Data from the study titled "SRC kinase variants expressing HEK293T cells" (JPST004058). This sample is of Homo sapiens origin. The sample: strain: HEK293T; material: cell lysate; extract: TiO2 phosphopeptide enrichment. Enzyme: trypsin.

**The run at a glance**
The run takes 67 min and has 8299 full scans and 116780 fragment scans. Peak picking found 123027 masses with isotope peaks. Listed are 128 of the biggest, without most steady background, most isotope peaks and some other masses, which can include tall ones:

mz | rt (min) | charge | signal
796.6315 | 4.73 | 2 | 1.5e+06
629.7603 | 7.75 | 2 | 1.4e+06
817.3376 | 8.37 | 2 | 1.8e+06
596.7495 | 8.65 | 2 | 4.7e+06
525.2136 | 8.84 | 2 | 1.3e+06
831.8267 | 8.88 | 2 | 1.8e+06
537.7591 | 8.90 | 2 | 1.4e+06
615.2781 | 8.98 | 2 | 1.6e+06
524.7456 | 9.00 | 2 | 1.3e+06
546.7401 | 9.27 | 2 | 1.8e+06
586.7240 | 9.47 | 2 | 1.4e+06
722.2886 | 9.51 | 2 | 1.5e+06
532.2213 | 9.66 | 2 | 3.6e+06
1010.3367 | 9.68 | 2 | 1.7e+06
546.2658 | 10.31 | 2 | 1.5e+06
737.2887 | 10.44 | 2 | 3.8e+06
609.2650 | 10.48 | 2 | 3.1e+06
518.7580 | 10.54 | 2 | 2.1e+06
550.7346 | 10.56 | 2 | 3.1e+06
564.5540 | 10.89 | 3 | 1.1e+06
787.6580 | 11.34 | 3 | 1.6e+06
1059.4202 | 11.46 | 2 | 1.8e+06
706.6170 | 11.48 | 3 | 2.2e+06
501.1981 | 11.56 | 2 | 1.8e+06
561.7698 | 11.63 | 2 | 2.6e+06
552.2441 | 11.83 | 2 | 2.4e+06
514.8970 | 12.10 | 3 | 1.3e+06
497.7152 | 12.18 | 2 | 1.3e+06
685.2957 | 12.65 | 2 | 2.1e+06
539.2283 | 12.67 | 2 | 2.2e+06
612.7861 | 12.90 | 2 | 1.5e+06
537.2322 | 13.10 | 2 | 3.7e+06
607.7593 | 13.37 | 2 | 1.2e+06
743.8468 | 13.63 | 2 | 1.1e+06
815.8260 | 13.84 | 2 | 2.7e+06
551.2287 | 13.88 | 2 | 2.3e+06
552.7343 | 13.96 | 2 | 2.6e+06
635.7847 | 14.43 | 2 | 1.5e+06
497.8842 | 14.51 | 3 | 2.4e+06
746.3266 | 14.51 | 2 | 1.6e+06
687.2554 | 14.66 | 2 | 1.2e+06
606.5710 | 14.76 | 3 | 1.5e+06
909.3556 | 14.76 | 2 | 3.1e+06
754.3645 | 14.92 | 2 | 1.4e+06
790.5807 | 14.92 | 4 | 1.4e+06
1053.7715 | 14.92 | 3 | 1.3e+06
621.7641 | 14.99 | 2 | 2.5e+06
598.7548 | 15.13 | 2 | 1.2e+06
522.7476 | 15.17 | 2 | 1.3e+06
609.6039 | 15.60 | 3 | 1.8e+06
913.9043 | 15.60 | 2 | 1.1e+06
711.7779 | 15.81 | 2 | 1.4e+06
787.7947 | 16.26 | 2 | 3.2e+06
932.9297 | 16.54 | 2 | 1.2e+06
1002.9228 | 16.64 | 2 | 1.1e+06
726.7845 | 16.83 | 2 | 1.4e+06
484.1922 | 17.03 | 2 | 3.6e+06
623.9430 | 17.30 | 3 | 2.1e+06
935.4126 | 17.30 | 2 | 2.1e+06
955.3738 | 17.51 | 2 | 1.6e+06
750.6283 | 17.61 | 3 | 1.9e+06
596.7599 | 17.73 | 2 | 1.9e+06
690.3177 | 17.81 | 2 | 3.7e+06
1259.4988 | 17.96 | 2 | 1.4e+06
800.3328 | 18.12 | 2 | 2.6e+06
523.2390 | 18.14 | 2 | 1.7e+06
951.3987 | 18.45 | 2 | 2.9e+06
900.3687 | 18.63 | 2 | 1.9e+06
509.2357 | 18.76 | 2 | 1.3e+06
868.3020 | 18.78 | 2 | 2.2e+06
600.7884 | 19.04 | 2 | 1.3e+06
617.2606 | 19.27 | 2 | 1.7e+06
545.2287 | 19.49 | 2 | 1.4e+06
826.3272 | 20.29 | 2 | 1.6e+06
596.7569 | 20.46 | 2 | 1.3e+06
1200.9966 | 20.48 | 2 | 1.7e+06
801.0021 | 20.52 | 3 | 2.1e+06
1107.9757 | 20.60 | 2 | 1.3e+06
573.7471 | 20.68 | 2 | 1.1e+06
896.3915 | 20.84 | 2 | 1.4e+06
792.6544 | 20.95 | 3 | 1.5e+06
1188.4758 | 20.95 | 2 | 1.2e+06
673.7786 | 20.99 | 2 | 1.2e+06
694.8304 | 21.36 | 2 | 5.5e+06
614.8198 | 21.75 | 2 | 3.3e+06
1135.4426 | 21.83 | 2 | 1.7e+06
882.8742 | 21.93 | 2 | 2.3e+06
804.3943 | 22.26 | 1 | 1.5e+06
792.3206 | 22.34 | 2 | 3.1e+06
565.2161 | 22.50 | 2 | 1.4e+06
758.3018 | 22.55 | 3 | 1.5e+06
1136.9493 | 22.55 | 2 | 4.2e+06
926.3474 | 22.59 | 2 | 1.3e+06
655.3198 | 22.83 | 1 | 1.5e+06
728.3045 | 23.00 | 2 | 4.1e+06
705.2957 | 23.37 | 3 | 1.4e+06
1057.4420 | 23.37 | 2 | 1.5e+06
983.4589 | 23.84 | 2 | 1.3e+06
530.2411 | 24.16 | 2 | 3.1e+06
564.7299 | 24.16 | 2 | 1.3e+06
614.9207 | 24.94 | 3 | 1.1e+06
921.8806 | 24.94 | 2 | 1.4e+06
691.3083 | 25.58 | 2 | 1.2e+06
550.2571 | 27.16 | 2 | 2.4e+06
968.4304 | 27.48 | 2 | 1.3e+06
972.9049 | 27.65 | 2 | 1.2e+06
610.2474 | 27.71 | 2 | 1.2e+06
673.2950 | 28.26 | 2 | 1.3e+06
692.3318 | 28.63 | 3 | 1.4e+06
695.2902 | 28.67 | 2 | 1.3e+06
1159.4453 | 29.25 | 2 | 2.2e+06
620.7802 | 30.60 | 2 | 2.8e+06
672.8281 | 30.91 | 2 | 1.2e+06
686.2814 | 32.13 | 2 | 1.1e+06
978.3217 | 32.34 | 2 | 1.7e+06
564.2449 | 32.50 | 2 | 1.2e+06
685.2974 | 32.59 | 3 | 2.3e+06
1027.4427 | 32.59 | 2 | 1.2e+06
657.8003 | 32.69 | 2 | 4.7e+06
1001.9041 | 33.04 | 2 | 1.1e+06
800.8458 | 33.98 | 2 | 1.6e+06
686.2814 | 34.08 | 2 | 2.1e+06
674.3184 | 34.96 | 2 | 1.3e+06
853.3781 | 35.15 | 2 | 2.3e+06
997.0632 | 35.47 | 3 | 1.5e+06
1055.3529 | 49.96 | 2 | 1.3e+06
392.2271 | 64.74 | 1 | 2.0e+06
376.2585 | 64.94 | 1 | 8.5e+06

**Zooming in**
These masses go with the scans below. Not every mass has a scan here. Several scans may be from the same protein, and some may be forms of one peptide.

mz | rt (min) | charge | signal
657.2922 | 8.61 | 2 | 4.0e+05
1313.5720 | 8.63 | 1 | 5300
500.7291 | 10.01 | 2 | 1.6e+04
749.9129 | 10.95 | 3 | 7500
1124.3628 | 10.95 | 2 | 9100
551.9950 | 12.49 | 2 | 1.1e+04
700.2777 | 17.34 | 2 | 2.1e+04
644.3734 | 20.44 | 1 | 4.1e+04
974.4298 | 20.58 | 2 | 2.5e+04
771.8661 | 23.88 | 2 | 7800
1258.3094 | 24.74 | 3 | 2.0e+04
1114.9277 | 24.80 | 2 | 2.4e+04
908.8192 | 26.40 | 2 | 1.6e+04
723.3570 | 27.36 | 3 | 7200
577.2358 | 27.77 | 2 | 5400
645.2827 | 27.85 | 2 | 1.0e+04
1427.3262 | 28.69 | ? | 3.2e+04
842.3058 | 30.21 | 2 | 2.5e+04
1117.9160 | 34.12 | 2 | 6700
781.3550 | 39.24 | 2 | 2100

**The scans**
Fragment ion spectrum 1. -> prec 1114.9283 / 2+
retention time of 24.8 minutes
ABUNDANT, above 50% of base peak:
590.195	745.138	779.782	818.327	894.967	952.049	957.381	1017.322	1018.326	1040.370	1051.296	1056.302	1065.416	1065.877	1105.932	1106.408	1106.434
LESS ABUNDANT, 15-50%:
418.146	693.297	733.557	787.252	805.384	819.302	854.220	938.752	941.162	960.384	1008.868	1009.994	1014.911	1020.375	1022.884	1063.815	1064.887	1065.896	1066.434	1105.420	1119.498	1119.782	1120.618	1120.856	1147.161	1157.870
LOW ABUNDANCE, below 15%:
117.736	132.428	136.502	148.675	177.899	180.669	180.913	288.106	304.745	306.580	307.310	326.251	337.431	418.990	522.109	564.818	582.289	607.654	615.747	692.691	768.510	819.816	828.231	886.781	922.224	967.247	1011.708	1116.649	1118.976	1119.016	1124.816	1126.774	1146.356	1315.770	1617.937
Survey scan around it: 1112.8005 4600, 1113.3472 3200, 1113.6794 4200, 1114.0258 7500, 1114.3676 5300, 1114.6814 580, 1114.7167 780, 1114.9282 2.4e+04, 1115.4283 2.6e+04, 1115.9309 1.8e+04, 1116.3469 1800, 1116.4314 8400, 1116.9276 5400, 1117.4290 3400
Proposed sequence: NVPHEDIC[Carbamidomethyl]EDSDIDGDY[Phospho]R - 0.60
Protein: Importin subunit alpha-3 (KPNA4, O00629), if the peptide is right
Peak identities:
p-H2O++ isotope	1106.434
p-H2O++	1105.932
y4	590.195
p-NH3++	1106.408
y2	418.146
y8	1020.375
b7	805.384

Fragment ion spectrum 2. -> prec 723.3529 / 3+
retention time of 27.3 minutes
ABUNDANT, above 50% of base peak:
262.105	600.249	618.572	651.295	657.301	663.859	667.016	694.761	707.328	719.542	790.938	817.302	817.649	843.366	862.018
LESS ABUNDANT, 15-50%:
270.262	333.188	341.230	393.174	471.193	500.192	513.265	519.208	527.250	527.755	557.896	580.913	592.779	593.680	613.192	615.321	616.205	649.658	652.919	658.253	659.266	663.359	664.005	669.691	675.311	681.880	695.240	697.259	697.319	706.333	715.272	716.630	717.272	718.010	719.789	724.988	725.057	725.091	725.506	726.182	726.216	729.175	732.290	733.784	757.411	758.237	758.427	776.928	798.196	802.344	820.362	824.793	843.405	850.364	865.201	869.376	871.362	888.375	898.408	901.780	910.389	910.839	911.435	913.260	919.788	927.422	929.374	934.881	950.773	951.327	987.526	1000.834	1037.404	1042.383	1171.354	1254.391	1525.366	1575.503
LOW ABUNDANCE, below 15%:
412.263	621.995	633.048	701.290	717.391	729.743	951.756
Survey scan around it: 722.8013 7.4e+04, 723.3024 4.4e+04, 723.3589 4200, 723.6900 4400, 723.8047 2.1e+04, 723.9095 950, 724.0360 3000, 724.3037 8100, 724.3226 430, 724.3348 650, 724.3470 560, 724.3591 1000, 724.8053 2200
Proposed sequence: KY[Phospho]EDVKPLETQPAEIAEK - 0.90
Protein: Dynein axonemal heavy chain 14 (DNAH14, Q0VDD8)
Peak identities:
b6	843.366
y7	757.411
b5	715.272
b11++	706.333
b11-H2O++	697.319
y14++	776.928
b8++	527.250
y12++	663.359
b15++	911.435
b4	616.205
b5-H2O	697.259

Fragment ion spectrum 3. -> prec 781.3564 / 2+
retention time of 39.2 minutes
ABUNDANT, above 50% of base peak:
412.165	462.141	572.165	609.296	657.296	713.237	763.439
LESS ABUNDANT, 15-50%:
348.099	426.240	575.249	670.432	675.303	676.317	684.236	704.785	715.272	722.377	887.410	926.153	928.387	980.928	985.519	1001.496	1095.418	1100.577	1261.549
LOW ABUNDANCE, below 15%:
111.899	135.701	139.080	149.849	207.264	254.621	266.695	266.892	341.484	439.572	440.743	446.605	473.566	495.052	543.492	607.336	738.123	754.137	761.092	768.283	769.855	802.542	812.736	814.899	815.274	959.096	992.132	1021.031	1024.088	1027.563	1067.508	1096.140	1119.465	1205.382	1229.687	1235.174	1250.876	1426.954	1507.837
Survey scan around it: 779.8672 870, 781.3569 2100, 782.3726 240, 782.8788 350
Proposed sequence: AFY[Phospho]VNVLNEEQR - 0.90
Protein: Catalase (CAT, P04040)
Peak identities:
b3	462.141
y5-H2O	657.296
b7	887.410
y5	675.303
y8	1001.496

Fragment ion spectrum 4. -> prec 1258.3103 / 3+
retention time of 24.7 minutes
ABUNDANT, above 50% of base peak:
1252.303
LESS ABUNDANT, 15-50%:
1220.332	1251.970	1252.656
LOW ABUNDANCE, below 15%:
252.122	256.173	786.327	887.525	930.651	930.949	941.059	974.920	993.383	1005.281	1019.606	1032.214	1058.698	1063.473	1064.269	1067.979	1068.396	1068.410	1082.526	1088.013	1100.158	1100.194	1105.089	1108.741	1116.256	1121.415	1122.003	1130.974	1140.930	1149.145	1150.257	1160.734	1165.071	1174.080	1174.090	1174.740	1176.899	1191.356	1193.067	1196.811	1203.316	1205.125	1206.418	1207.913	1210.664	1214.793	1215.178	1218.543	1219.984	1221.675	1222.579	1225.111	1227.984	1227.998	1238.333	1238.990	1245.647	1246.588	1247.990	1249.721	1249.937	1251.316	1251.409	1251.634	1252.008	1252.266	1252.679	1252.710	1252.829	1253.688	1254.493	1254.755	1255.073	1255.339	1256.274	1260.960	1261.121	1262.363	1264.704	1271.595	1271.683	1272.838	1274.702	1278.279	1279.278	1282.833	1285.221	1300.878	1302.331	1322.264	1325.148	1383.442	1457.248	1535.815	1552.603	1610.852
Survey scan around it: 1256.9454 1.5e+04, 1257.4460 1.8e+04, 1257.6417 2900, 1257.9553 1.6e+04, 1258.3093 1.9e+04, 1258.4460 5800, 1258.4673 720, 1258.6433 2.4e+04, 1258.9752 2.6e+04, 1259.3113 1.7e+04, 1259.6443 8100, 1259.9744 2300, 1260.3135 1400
Proposed sequence: no reliable match

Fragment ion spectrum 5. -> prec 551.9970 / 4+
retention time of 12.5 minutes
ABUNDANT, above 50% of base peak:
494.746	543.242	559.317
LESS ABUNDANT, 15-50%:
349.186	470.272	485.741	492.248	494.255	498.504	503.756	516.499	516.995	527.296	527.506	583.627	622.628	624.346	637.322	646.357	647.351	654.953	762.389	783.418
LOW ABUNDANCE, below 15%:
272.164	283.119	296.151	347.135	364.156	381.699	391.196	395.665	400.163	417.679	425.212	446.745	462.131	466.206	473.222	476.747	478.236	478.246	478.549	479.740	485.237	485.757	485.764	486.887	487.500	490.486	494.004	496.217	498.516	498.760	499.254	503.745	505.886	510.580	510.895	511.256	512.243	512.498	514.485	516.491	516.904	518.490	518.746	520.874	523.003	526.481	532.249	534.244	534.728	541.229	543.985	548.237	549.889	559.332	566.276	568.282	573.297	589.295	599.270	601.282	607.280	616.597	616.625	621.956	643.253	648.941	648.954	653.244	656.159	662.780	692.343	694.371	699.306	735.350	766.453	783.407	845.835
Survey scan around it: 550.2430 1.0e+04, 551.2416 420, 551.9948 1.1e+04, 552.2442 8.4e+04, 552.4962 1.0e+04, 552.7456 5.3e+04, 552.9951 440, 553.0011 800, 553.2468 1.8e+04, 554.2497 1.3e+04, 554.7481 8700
Proposed sequence: DKPRS[Phospho]TS[Phospho]PAGQHHSPISSR - 0.60 / DKPRST[Phospho]S[Phospho]PAGQHHSPISSR - 0.20 / DKPRS[Phospho]T[Phospho]SPAGQHHSPISSR - 0.05
Protein: Zinc finger CCCH domain-containing protein 13 (ZC3H13, Q5T200)
Peak identities, taking the likeliest candidate:
y5	559.317
y6	646.357
y12++	637.322
y3	349.186
p-H3PO4++++	527.506
y7	783.407
b7-H3PO4++	417.679
b11++	643.253
y12+++	425.212
b8-H3PO4++	466.206
y15-H2O++	845.835

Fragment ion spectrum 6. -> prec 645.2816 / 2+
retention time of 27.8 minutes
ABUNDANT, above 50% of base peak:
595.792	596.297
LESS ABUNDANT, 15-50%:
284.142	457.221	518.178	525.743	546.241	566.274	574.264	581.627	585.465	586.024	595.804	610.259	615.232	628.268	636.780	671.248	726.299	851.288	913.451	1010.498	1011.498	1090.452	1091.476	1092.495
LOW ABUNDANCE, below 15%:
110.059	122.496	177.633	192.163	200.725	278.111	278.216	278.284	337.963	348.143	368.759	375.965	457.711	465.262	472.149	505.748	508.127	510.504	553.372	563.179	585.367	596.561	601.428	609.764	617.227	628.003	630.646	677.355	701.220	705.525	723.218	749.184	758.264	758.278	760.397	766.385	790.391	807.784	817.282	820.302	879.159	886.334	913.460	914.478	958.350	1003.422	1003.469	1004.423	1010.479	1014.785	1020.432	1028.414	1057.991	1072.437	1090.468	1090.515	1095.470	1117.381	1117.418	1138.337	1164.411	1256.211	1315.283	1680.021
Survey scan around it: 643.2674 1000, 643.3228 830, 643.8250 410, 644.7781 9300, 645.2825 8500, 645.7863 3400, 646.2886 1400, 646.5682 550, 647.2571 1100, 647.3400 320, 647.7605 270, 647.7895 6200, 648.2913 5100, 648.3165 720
Proposed sequence: AQSY[Phospho]DIQAWK - 0.98
Protein: PH-interacting protein (PHIP, Q8WWQ0)
Peak identities:
p-H3PO4++	596.297
y6	760.397
y8-H2O	1072.437
b6	758.278
y8	1090.468
y9++	609.764
y7	1003.422
b7	886.334

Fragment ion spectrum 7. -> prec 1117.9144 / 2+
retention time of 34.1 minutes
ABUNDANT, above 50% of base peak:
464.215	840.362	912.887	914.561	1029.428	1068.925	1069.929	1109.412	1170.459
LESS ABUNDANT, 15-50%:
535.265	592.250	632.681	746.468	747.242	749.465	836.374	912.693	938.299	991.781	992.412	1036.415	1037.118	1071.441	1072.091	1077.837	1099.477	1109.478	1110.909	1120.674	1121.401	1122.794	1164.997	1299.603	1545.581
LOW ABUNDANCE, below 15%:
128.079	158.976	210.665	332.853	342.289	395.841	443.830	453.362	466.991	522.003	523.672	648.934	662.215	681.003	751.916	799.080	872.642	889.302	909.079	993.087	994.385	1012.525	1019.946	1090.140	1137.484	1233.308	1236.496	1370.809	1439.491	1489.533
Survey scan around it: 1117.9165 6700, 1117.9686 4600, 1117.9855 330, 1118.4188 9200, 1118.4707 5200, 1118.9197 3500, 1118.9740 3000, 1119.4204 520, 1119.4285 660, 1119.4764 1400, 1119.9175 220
Proposed sequence: VEMY[Phospho]SGS[Phospho]DDDDDFNKLPK - 0.30 / VEMYS[Phospho]GS[Phospho]DDDDDFNKLPK - 0.15 / VEMY[Phospho]S[Phospho]GSDDDDDFNKLPK - 0.15
Protein: Eukaryotic translation initiation factor 5B (EIF5B, O60841), if the peptide is right
Peak identities, taking the likeliest candidate:
p-NH3++	1109.412
p-H3PO4++	1068.925
b6	747.242
y6	746.468
y13	1545.581

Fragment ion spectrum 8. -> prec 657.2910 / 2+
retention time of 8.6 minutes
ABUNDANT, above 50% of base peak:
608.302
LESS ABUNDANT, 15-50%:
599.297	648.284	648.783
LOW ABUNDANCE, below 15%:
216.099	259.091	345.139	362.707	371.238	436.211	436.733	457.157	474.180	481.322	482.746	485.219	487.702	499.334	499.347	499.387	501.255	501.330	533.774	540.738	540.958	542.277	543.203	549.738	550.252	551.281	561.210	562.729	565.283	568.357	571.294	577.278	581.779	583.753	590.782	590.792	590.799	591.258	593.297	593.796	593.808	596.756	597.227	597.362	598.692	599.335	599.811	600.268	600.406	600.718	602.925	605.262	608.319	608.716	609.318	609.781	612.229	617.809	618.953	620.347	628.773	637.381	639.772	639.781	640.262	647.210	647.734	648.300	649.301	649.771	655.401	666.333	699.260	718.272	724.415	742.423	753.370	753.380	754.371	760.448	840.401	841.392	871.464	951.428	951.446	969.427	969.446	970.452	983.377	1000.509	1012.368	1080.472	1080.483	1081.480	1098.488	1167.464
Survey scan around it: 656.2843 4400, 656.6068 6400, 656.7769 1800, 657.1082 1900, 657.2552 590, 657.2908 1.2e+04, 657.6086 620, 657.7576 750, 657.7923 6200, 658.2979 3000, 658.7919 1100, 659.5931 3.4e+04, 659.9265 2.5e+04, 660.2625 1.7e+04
Proposed sequence: NTEESSS[Phospho]PVRK - 0.99
Protein: Zinc finger CCCH domain-containing protein 13 (ZC3H13, Q5T200)
Peak identities:
p-H3PO4++	608.302
p-NH3++	648.783
p-H2O++	648.284
y7	840.401
y8-H3PO4	871.464
y4	499.334
y7-H3PO4	742.423
y10++	600.268
y5	666.333
y9	1098.488
b4	474.180
y8 isotope	970.452
b3	345.139
b10	1167.464
y8	969.446
b5	561.210
y5-NH3	649.301
y6-H3PO4	655.401
y8++	485.219
y9-H2O++	540.738
b4-NH3	457.157
b5-H2O	543.203
y9-H3PO4	1000.509
y9++	549.738
y5-H3PO4	568.357
y4-H2O	481.322
y9-H2O isotope	1081.480
y6	753.370
internal EE	259.091
y9-H2O	1080.472
y10-H2O++	591.258
y8-H2O	951.428
b2	216.099
y10-H3PO4++	551.281

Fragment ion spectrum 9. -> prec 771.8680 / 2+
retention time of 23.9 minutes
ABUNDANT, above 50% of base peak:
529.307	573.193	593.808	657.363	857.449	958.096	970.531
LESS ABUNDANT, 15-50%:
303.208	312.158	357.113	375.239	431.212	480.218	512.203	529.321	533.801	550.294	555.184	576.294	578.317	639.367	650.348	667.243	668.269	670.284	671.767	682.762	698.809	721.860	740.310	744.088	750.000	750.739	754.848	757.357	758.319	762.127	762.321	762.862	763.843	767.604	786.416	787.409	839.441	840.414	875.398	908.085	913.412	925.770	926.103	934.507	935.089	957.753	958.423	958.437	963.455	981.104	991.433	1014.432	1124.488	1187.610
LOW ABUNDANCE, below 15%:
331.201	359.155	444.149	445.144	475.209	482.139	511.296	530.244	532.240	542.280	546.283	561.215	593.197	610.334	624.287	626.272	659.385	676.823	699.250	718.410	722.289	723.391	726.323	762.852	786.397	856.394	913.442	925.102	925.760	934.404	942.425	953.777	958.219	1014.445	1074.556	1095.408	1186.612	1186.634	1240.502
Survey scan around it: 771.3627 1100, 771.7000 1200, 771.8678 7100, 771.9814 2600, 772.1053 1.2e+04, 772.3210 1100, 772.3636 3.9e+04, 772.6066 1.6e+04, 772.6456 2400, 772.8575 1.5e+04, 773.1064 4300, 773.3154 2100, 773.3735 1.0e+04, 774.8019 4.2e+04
Proposed sequence: Y[Phospho]LSELAEQPERK - 0.99
Protein: Histone acetyltransferase KAT8 (KAT8, Q9H7Z6)
Peak identities:
y7	857.449
y8	970.531
y4	529.307
y5	657.363
b4	573.193
y10++	593.808
p-H2O++	762.862
y11++	650.348
b8	1014.432
y7-H2O	839.441
y5-H2O	639.367
b4-H2O	555.184
y6	786.416
y9++	550.294
y7-NH3	840.414
b5-H2O	668.269
y10 isotope	1187.610
y2	303.208
b11++	698.809
b10	1240.502
y10	1186.612
b3	444.149
y4-H2O	511.296

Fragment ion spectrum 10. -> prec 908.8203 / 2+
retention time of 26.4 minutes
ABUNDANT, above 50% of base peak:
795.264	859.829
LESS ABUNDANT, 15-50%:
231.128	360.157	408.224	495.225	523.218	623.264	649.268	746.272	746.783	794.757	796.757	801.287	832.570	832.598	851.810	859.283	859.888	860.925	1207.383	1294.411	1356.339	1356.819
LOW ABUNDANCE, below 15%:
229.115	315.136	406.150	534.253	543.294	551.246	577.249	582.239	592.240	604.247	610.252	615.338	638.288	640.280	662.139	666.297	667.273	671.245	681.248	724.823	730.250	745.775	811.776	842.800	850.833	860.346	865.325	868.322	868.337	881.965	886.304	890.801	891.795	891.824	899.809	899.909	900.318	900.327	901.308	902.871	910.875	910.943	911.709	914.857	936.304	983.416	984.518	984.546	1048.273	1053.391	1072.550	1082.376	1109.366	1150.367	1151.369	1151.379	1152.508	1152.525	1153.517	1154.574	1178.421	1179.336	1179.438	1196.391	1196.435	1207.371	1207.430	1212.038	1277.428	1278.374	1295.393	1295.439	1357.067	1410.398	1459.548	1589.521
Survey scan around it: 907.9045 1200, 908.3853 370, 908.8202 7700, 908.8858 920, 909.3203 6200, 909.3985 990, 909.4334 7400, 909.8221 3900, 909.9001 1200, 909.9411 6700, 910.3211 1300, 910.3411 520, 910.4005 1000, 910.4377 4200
Proposed sequence: VEMYSGS[Phospho]DDDDDFNK - 0.98
Protein: Eukaryotic translation initiation factor 5B (EIF5B, O60841)
Peak identities:
p-H3PO4++	859.829
y13++ isotope	795.264
y3	408.224
b3	360.157
y11	1294.411
a4	495.225
b4	523.218
y10	1207.383
y13++	794.757
b6-H2O	649.268
y14++	859.283
p-NH3++	900.318
y9 isotope	1151.369
y13-H3PO4++	745.775
y7	868.337
p-H2O++	899.809
y9 isotope	1151.379
b5	610.252
y5	638.288
b11-H3PO4	1196.391
y9	1150.367
b6	667.273
b2	229.115
y11-H3PO4	1196.435
b5-H2O	592.240
b10	1179.336

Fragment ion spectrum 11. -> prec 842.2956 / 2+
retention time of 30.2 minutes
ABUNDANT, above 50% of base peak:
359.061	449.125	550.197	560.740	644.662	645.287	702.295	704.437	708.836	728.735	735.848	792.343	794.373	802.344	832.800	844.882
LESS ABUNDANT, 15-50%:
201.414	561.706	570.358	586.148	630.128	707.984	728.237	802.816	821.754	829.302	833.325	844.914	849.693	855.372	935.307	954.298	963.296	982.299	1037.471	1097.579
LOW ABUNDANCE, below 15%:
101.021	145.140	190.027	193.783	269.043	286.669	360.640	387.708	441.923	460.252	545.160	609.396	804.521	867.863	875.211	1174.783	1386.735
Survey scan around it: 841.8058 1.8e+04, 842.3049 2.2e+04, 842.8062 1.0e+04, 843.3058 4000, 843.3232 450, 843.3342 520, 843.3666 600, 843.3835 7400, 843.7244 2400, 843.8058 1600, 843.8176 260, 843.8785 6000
Proposed sequence: unidentified

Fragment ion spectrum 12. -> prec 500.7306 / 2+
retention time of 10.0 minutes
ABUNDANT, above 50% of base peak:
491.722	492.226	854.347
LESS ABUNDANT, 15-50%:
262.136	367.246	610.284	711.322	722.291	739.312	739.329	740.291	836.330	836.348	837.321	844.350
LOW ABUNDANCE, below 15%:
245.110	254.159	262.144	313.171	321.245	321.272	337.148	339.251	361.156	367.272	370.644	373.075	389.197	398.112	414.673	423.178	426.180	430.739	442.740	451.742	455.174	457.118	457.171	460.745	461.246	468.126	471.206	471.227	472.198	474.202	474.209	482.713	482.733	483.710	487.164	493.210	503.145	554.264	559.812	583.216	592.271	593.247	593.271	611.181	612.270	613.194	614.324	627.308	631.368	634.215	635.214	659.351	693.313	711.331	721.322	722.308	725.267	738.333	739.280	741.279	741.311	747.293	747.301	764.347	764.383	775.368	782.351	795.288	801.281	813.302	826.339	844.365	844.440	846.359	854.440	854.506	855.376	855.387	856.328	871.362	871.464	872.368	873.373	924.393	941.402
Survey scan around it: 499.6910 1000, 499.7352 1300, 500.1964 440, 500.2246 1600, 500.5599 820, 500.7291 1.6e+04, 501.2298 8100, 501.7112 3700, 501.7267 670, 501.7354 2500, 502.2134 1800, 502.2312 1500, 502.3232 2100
Proposed sequence: RPIY[Phospho]EDK - 0.85
Protein: Eukaryotic translation initiation factor 5B (EIF5B, O60841)
Peak identities:
b6	854.347
p-H2O++ isotope	492.226
p-H2O++	491.722
b3	367.246
y6	844.350
b6-NH3	837.321
b6-H2O	836.330
b4	610.284
a5	711.322
b5	739.312
b5-NH3	722.291
y2	262.136
y6-H2O	826.339
y4	634.215
y2-NH3	245.110
p-H3PO4++	451.742
y5	747.293
b2	254.159
a3	339.251
b4-H2O	592.271
b5-H2O++	361.156
b4-NH3	593.247
internal PIY[Phospho]E	583.216

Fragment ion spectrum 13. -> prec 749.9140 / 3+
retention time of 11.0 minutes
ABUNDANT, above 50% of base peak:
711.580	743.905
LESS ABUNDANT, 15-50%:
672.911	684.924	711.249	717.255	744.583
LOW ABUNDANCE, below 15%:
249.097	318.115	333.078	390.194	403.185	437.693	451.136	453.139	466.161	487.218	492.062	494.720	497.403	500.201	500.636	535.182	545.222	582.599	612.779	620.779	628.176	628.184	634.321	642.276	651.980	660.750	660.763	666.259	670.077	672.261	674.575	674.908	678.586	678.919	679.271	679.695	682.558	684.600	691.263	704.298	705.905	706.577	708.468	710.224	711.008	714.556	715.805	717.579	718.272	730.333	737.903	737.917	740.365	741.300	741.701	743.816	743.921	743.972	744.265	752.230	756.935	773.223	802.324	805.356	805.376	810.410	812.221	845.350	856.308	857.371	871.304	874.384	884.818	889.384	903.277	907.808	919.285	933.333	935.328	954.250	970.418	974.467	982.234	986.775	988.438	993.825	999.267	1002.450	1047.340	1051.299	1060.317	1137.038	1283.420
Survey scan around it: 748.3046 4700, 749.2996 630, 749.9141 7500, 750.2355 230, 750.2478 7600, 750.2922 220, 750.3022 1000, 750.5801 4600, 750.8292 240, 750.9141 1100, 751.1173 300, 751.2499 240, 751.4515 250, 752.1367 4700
Proposed sequence: EHS[Phospho]PDS[Phospho]DAYNS[Phospho]GDDKNEK - 0.40
Protein: Zinc finger CCCH domain-containing protein 13 (ZC3H13, Q5T200), if the peptide is right
Peak identities:
p-H2O+++	743.905
p-H3PO4+++	717.255
b2-H2O	249.097
b12-H2O++	741.701
y9-H3PO4++	494.720
y12++	718.272
y7	805.376
y6-H2O	730.333
y7++	403.185
y8-H3PO4++	437.693
y9-H3PO4	988.438
y15++	907.808
y11++	660.763
b16++	986.775
b8-H3PO4++	451.136
y8-H3PO4	874.384
b5-H2O	628.176
y3	390.194
b8	999.267
b17++	1051.299

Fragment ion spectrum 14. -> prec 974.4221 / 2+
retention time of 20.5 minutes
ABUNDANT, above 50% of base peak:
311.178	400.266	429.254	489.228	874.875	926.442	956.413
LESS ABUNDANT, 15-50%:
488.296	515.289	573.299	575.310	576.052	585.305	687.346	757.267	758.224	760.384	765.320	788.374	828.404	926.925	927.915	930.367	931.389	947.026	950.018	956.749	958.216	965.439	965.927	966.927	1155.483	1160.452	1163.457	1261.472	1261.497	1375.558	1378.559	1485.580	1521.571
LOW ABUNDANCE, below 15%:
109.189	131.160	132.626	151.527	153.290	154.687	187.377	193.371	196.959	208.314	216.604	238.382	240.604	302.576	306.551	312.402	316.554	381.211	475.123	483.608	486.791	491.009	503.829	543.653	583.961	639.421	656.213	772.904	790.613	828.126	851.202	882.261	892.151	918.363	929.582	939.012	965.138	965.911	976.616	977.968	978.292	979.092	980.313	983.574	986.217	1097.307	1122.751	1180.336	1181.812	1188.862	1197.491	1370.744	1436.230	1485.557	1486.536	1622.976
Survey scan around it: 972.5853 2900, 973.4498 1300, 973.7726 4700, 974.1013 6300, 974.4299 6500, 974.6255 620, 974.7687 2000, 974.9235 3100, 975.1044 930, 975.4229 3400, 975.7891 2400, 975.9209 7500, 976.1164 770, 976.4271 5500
Proposed sequence: ISQVSSGETEY[Phospho]NPTEAR - 0.90
Protein: Neurobeachin-like protein 2 (NBEAL2, Q6ZNJ1)
Peak identities:
y7	930.367
y5	573.299
b8	788.374
b5	515.289
y6	687.346
y9	1160.452
b12	1375.558
a8	760.384
b11	1261.497
p-NH3++	965.911

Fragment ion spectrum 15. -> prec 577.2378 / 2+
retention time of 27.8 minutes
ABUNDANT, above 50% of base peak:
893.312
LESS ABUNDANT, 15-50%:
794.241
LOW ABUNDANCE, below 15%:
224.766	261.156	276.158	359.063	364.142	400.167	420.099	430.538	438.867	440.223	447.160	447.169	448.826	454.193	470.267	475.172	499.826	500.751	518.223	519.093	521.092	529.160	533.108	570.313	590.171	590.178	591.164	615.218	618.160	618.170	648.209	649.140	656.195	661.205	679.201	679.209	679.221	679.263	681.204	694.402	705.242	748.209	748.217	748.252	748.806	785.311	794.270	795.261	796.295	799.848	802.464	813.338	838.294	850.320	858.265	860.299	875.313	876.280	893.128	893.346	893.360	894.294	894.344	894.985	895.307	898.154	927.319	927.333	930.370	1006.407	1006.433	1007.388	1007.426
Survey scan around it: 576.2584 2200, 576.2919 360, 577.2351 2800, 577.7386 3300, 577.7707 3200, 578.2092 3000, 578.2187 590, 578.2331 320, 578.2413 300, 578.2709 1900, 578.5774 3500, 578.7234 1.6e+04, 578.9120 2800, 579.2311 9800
Proposed sequence: FIVDY[Phospho]C[Carbamidomethyl]EK - 0.98
Protein: KIF-binding protein (KIFBP, Q96EK5)
Peak identities:
y6	893.312
y5	794.241
y4	679.221
y7	1006.407
y6++	447.160
y6-NH3	876.280
internal Y[Phospho]C[Carbamidomethyl]E	533.108
b2	261.156
internal DY[Phospho]C[Carbamidomethyl]	519.093
y4-H2O	661.205
y2	276.158
internal DY[Phospho]	359.063
y6-H2O	875.313
b6-H2O	860.299

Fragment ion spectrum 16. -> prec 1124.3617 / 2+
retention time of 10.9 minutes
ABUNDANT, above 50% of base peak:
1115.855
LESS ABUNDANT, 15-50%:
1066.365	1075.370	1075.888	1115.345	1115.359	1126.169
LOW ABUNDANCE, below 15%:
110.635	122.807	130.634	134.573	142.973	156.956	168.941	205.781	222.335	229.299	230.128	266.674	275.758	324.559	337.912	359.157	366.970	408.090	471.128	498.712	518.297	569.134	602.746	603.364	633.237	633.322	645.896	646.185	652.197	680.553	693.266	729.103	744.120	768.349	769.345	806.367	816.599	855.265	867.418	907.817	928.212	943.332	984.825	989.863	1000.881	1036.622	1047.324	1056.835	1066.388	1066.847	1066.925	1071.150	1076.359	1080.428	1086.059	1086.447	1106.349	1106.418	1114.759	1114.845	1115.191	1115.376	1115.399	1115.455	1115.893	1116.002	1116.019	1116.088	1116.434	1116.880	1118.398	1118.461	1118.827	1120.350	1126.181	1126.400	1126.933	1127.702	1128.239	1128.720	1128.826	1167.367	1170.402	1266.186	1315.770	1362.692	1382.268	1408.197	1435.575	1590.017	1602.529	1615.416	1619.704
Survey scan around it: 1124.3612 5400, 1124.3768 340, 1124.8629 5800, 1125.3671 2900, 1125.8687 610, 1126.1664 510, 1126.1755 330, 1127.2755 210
Proposed sequence: no confident match

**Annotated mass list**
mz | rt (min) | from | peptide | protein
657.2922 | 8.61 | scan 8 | NTEESSS[Phospho]PVRK | ZC3H13
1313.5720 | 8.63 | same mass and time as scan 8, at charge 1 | NTEESSS[Phospho]PVRK | ZC3H13
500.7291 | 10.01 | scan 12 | RPIY[Phospho]EDK | EIF5B
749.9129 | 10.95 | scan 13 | EHS[Phospho]PDS[Phospho]DAYNS[Phospho]GDDKNEK (only a guess) | ZC3H13, if the peptide is right
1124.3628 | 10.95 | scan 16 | unknown | -
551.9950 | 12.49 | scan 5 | DKPRS[Phospho]TS[Phospho]PAGQHHSPISSR (site uncertain) | ZC3H13
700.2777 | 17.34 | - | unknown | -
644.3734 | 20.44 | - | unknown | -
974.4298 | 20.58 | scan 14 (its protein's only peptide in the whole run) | ISQVSSGETEY[Phospho]NPTEAR | NBEAL2 (rests on one peptide)
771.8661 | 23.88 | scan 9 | Y[Phospho]LSELAEQPERK | KAT8
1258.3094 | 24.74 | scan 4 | unknown | -
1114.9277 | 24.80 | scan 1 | NVPHEDIC[Carbamidomethyl]EDSDIDGDY[Phospho]R (uncertain) | KPNA4, if the peptide is right
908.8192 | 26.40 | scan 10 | VEMYSGS[Phospho]DDDDDFNK | EIF5B
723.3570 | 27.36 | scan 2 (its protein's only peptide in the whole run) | KY[Phospho]EDVKPLETQPAEIAEK | DNAH14 (rests on one peptide)
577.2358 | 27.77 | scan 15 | FIVDY[Phospho]C[Carbamidomethyl]EK | KIFBP
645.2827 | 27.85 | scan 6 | AQSY[Phospho]DIQAWK | PHIP
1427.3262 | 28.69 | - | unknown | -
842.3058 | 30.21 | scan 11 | unknown | -
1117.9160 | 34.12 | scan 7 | VEMY[Phospho]SGS[Phospho]DDDDDFNKLPK (only a guess) | EIF5B, if the peptide is right
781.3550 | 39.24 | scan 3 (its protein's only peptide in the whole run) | AFY[Phospho]VNVLNEEQR | CAT (rests on one peptide)

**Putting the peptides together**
- Scans 5 and 8: 2 peptides of Zinc finger CCCH domain-containing protein 13 (ZC3H13, Q5T200). These scans cover residues 104-114 and 312-330 of its 1668 residues. Scan 13 may belong here too.
- Scans 10 and 12: 2 peptides of Eukaryotic translation initiation factor 5B (EIF5B, O60841). These scans cover residues 131-145 and 443-449 of its 1220 residues. Scan 7 may belong here too.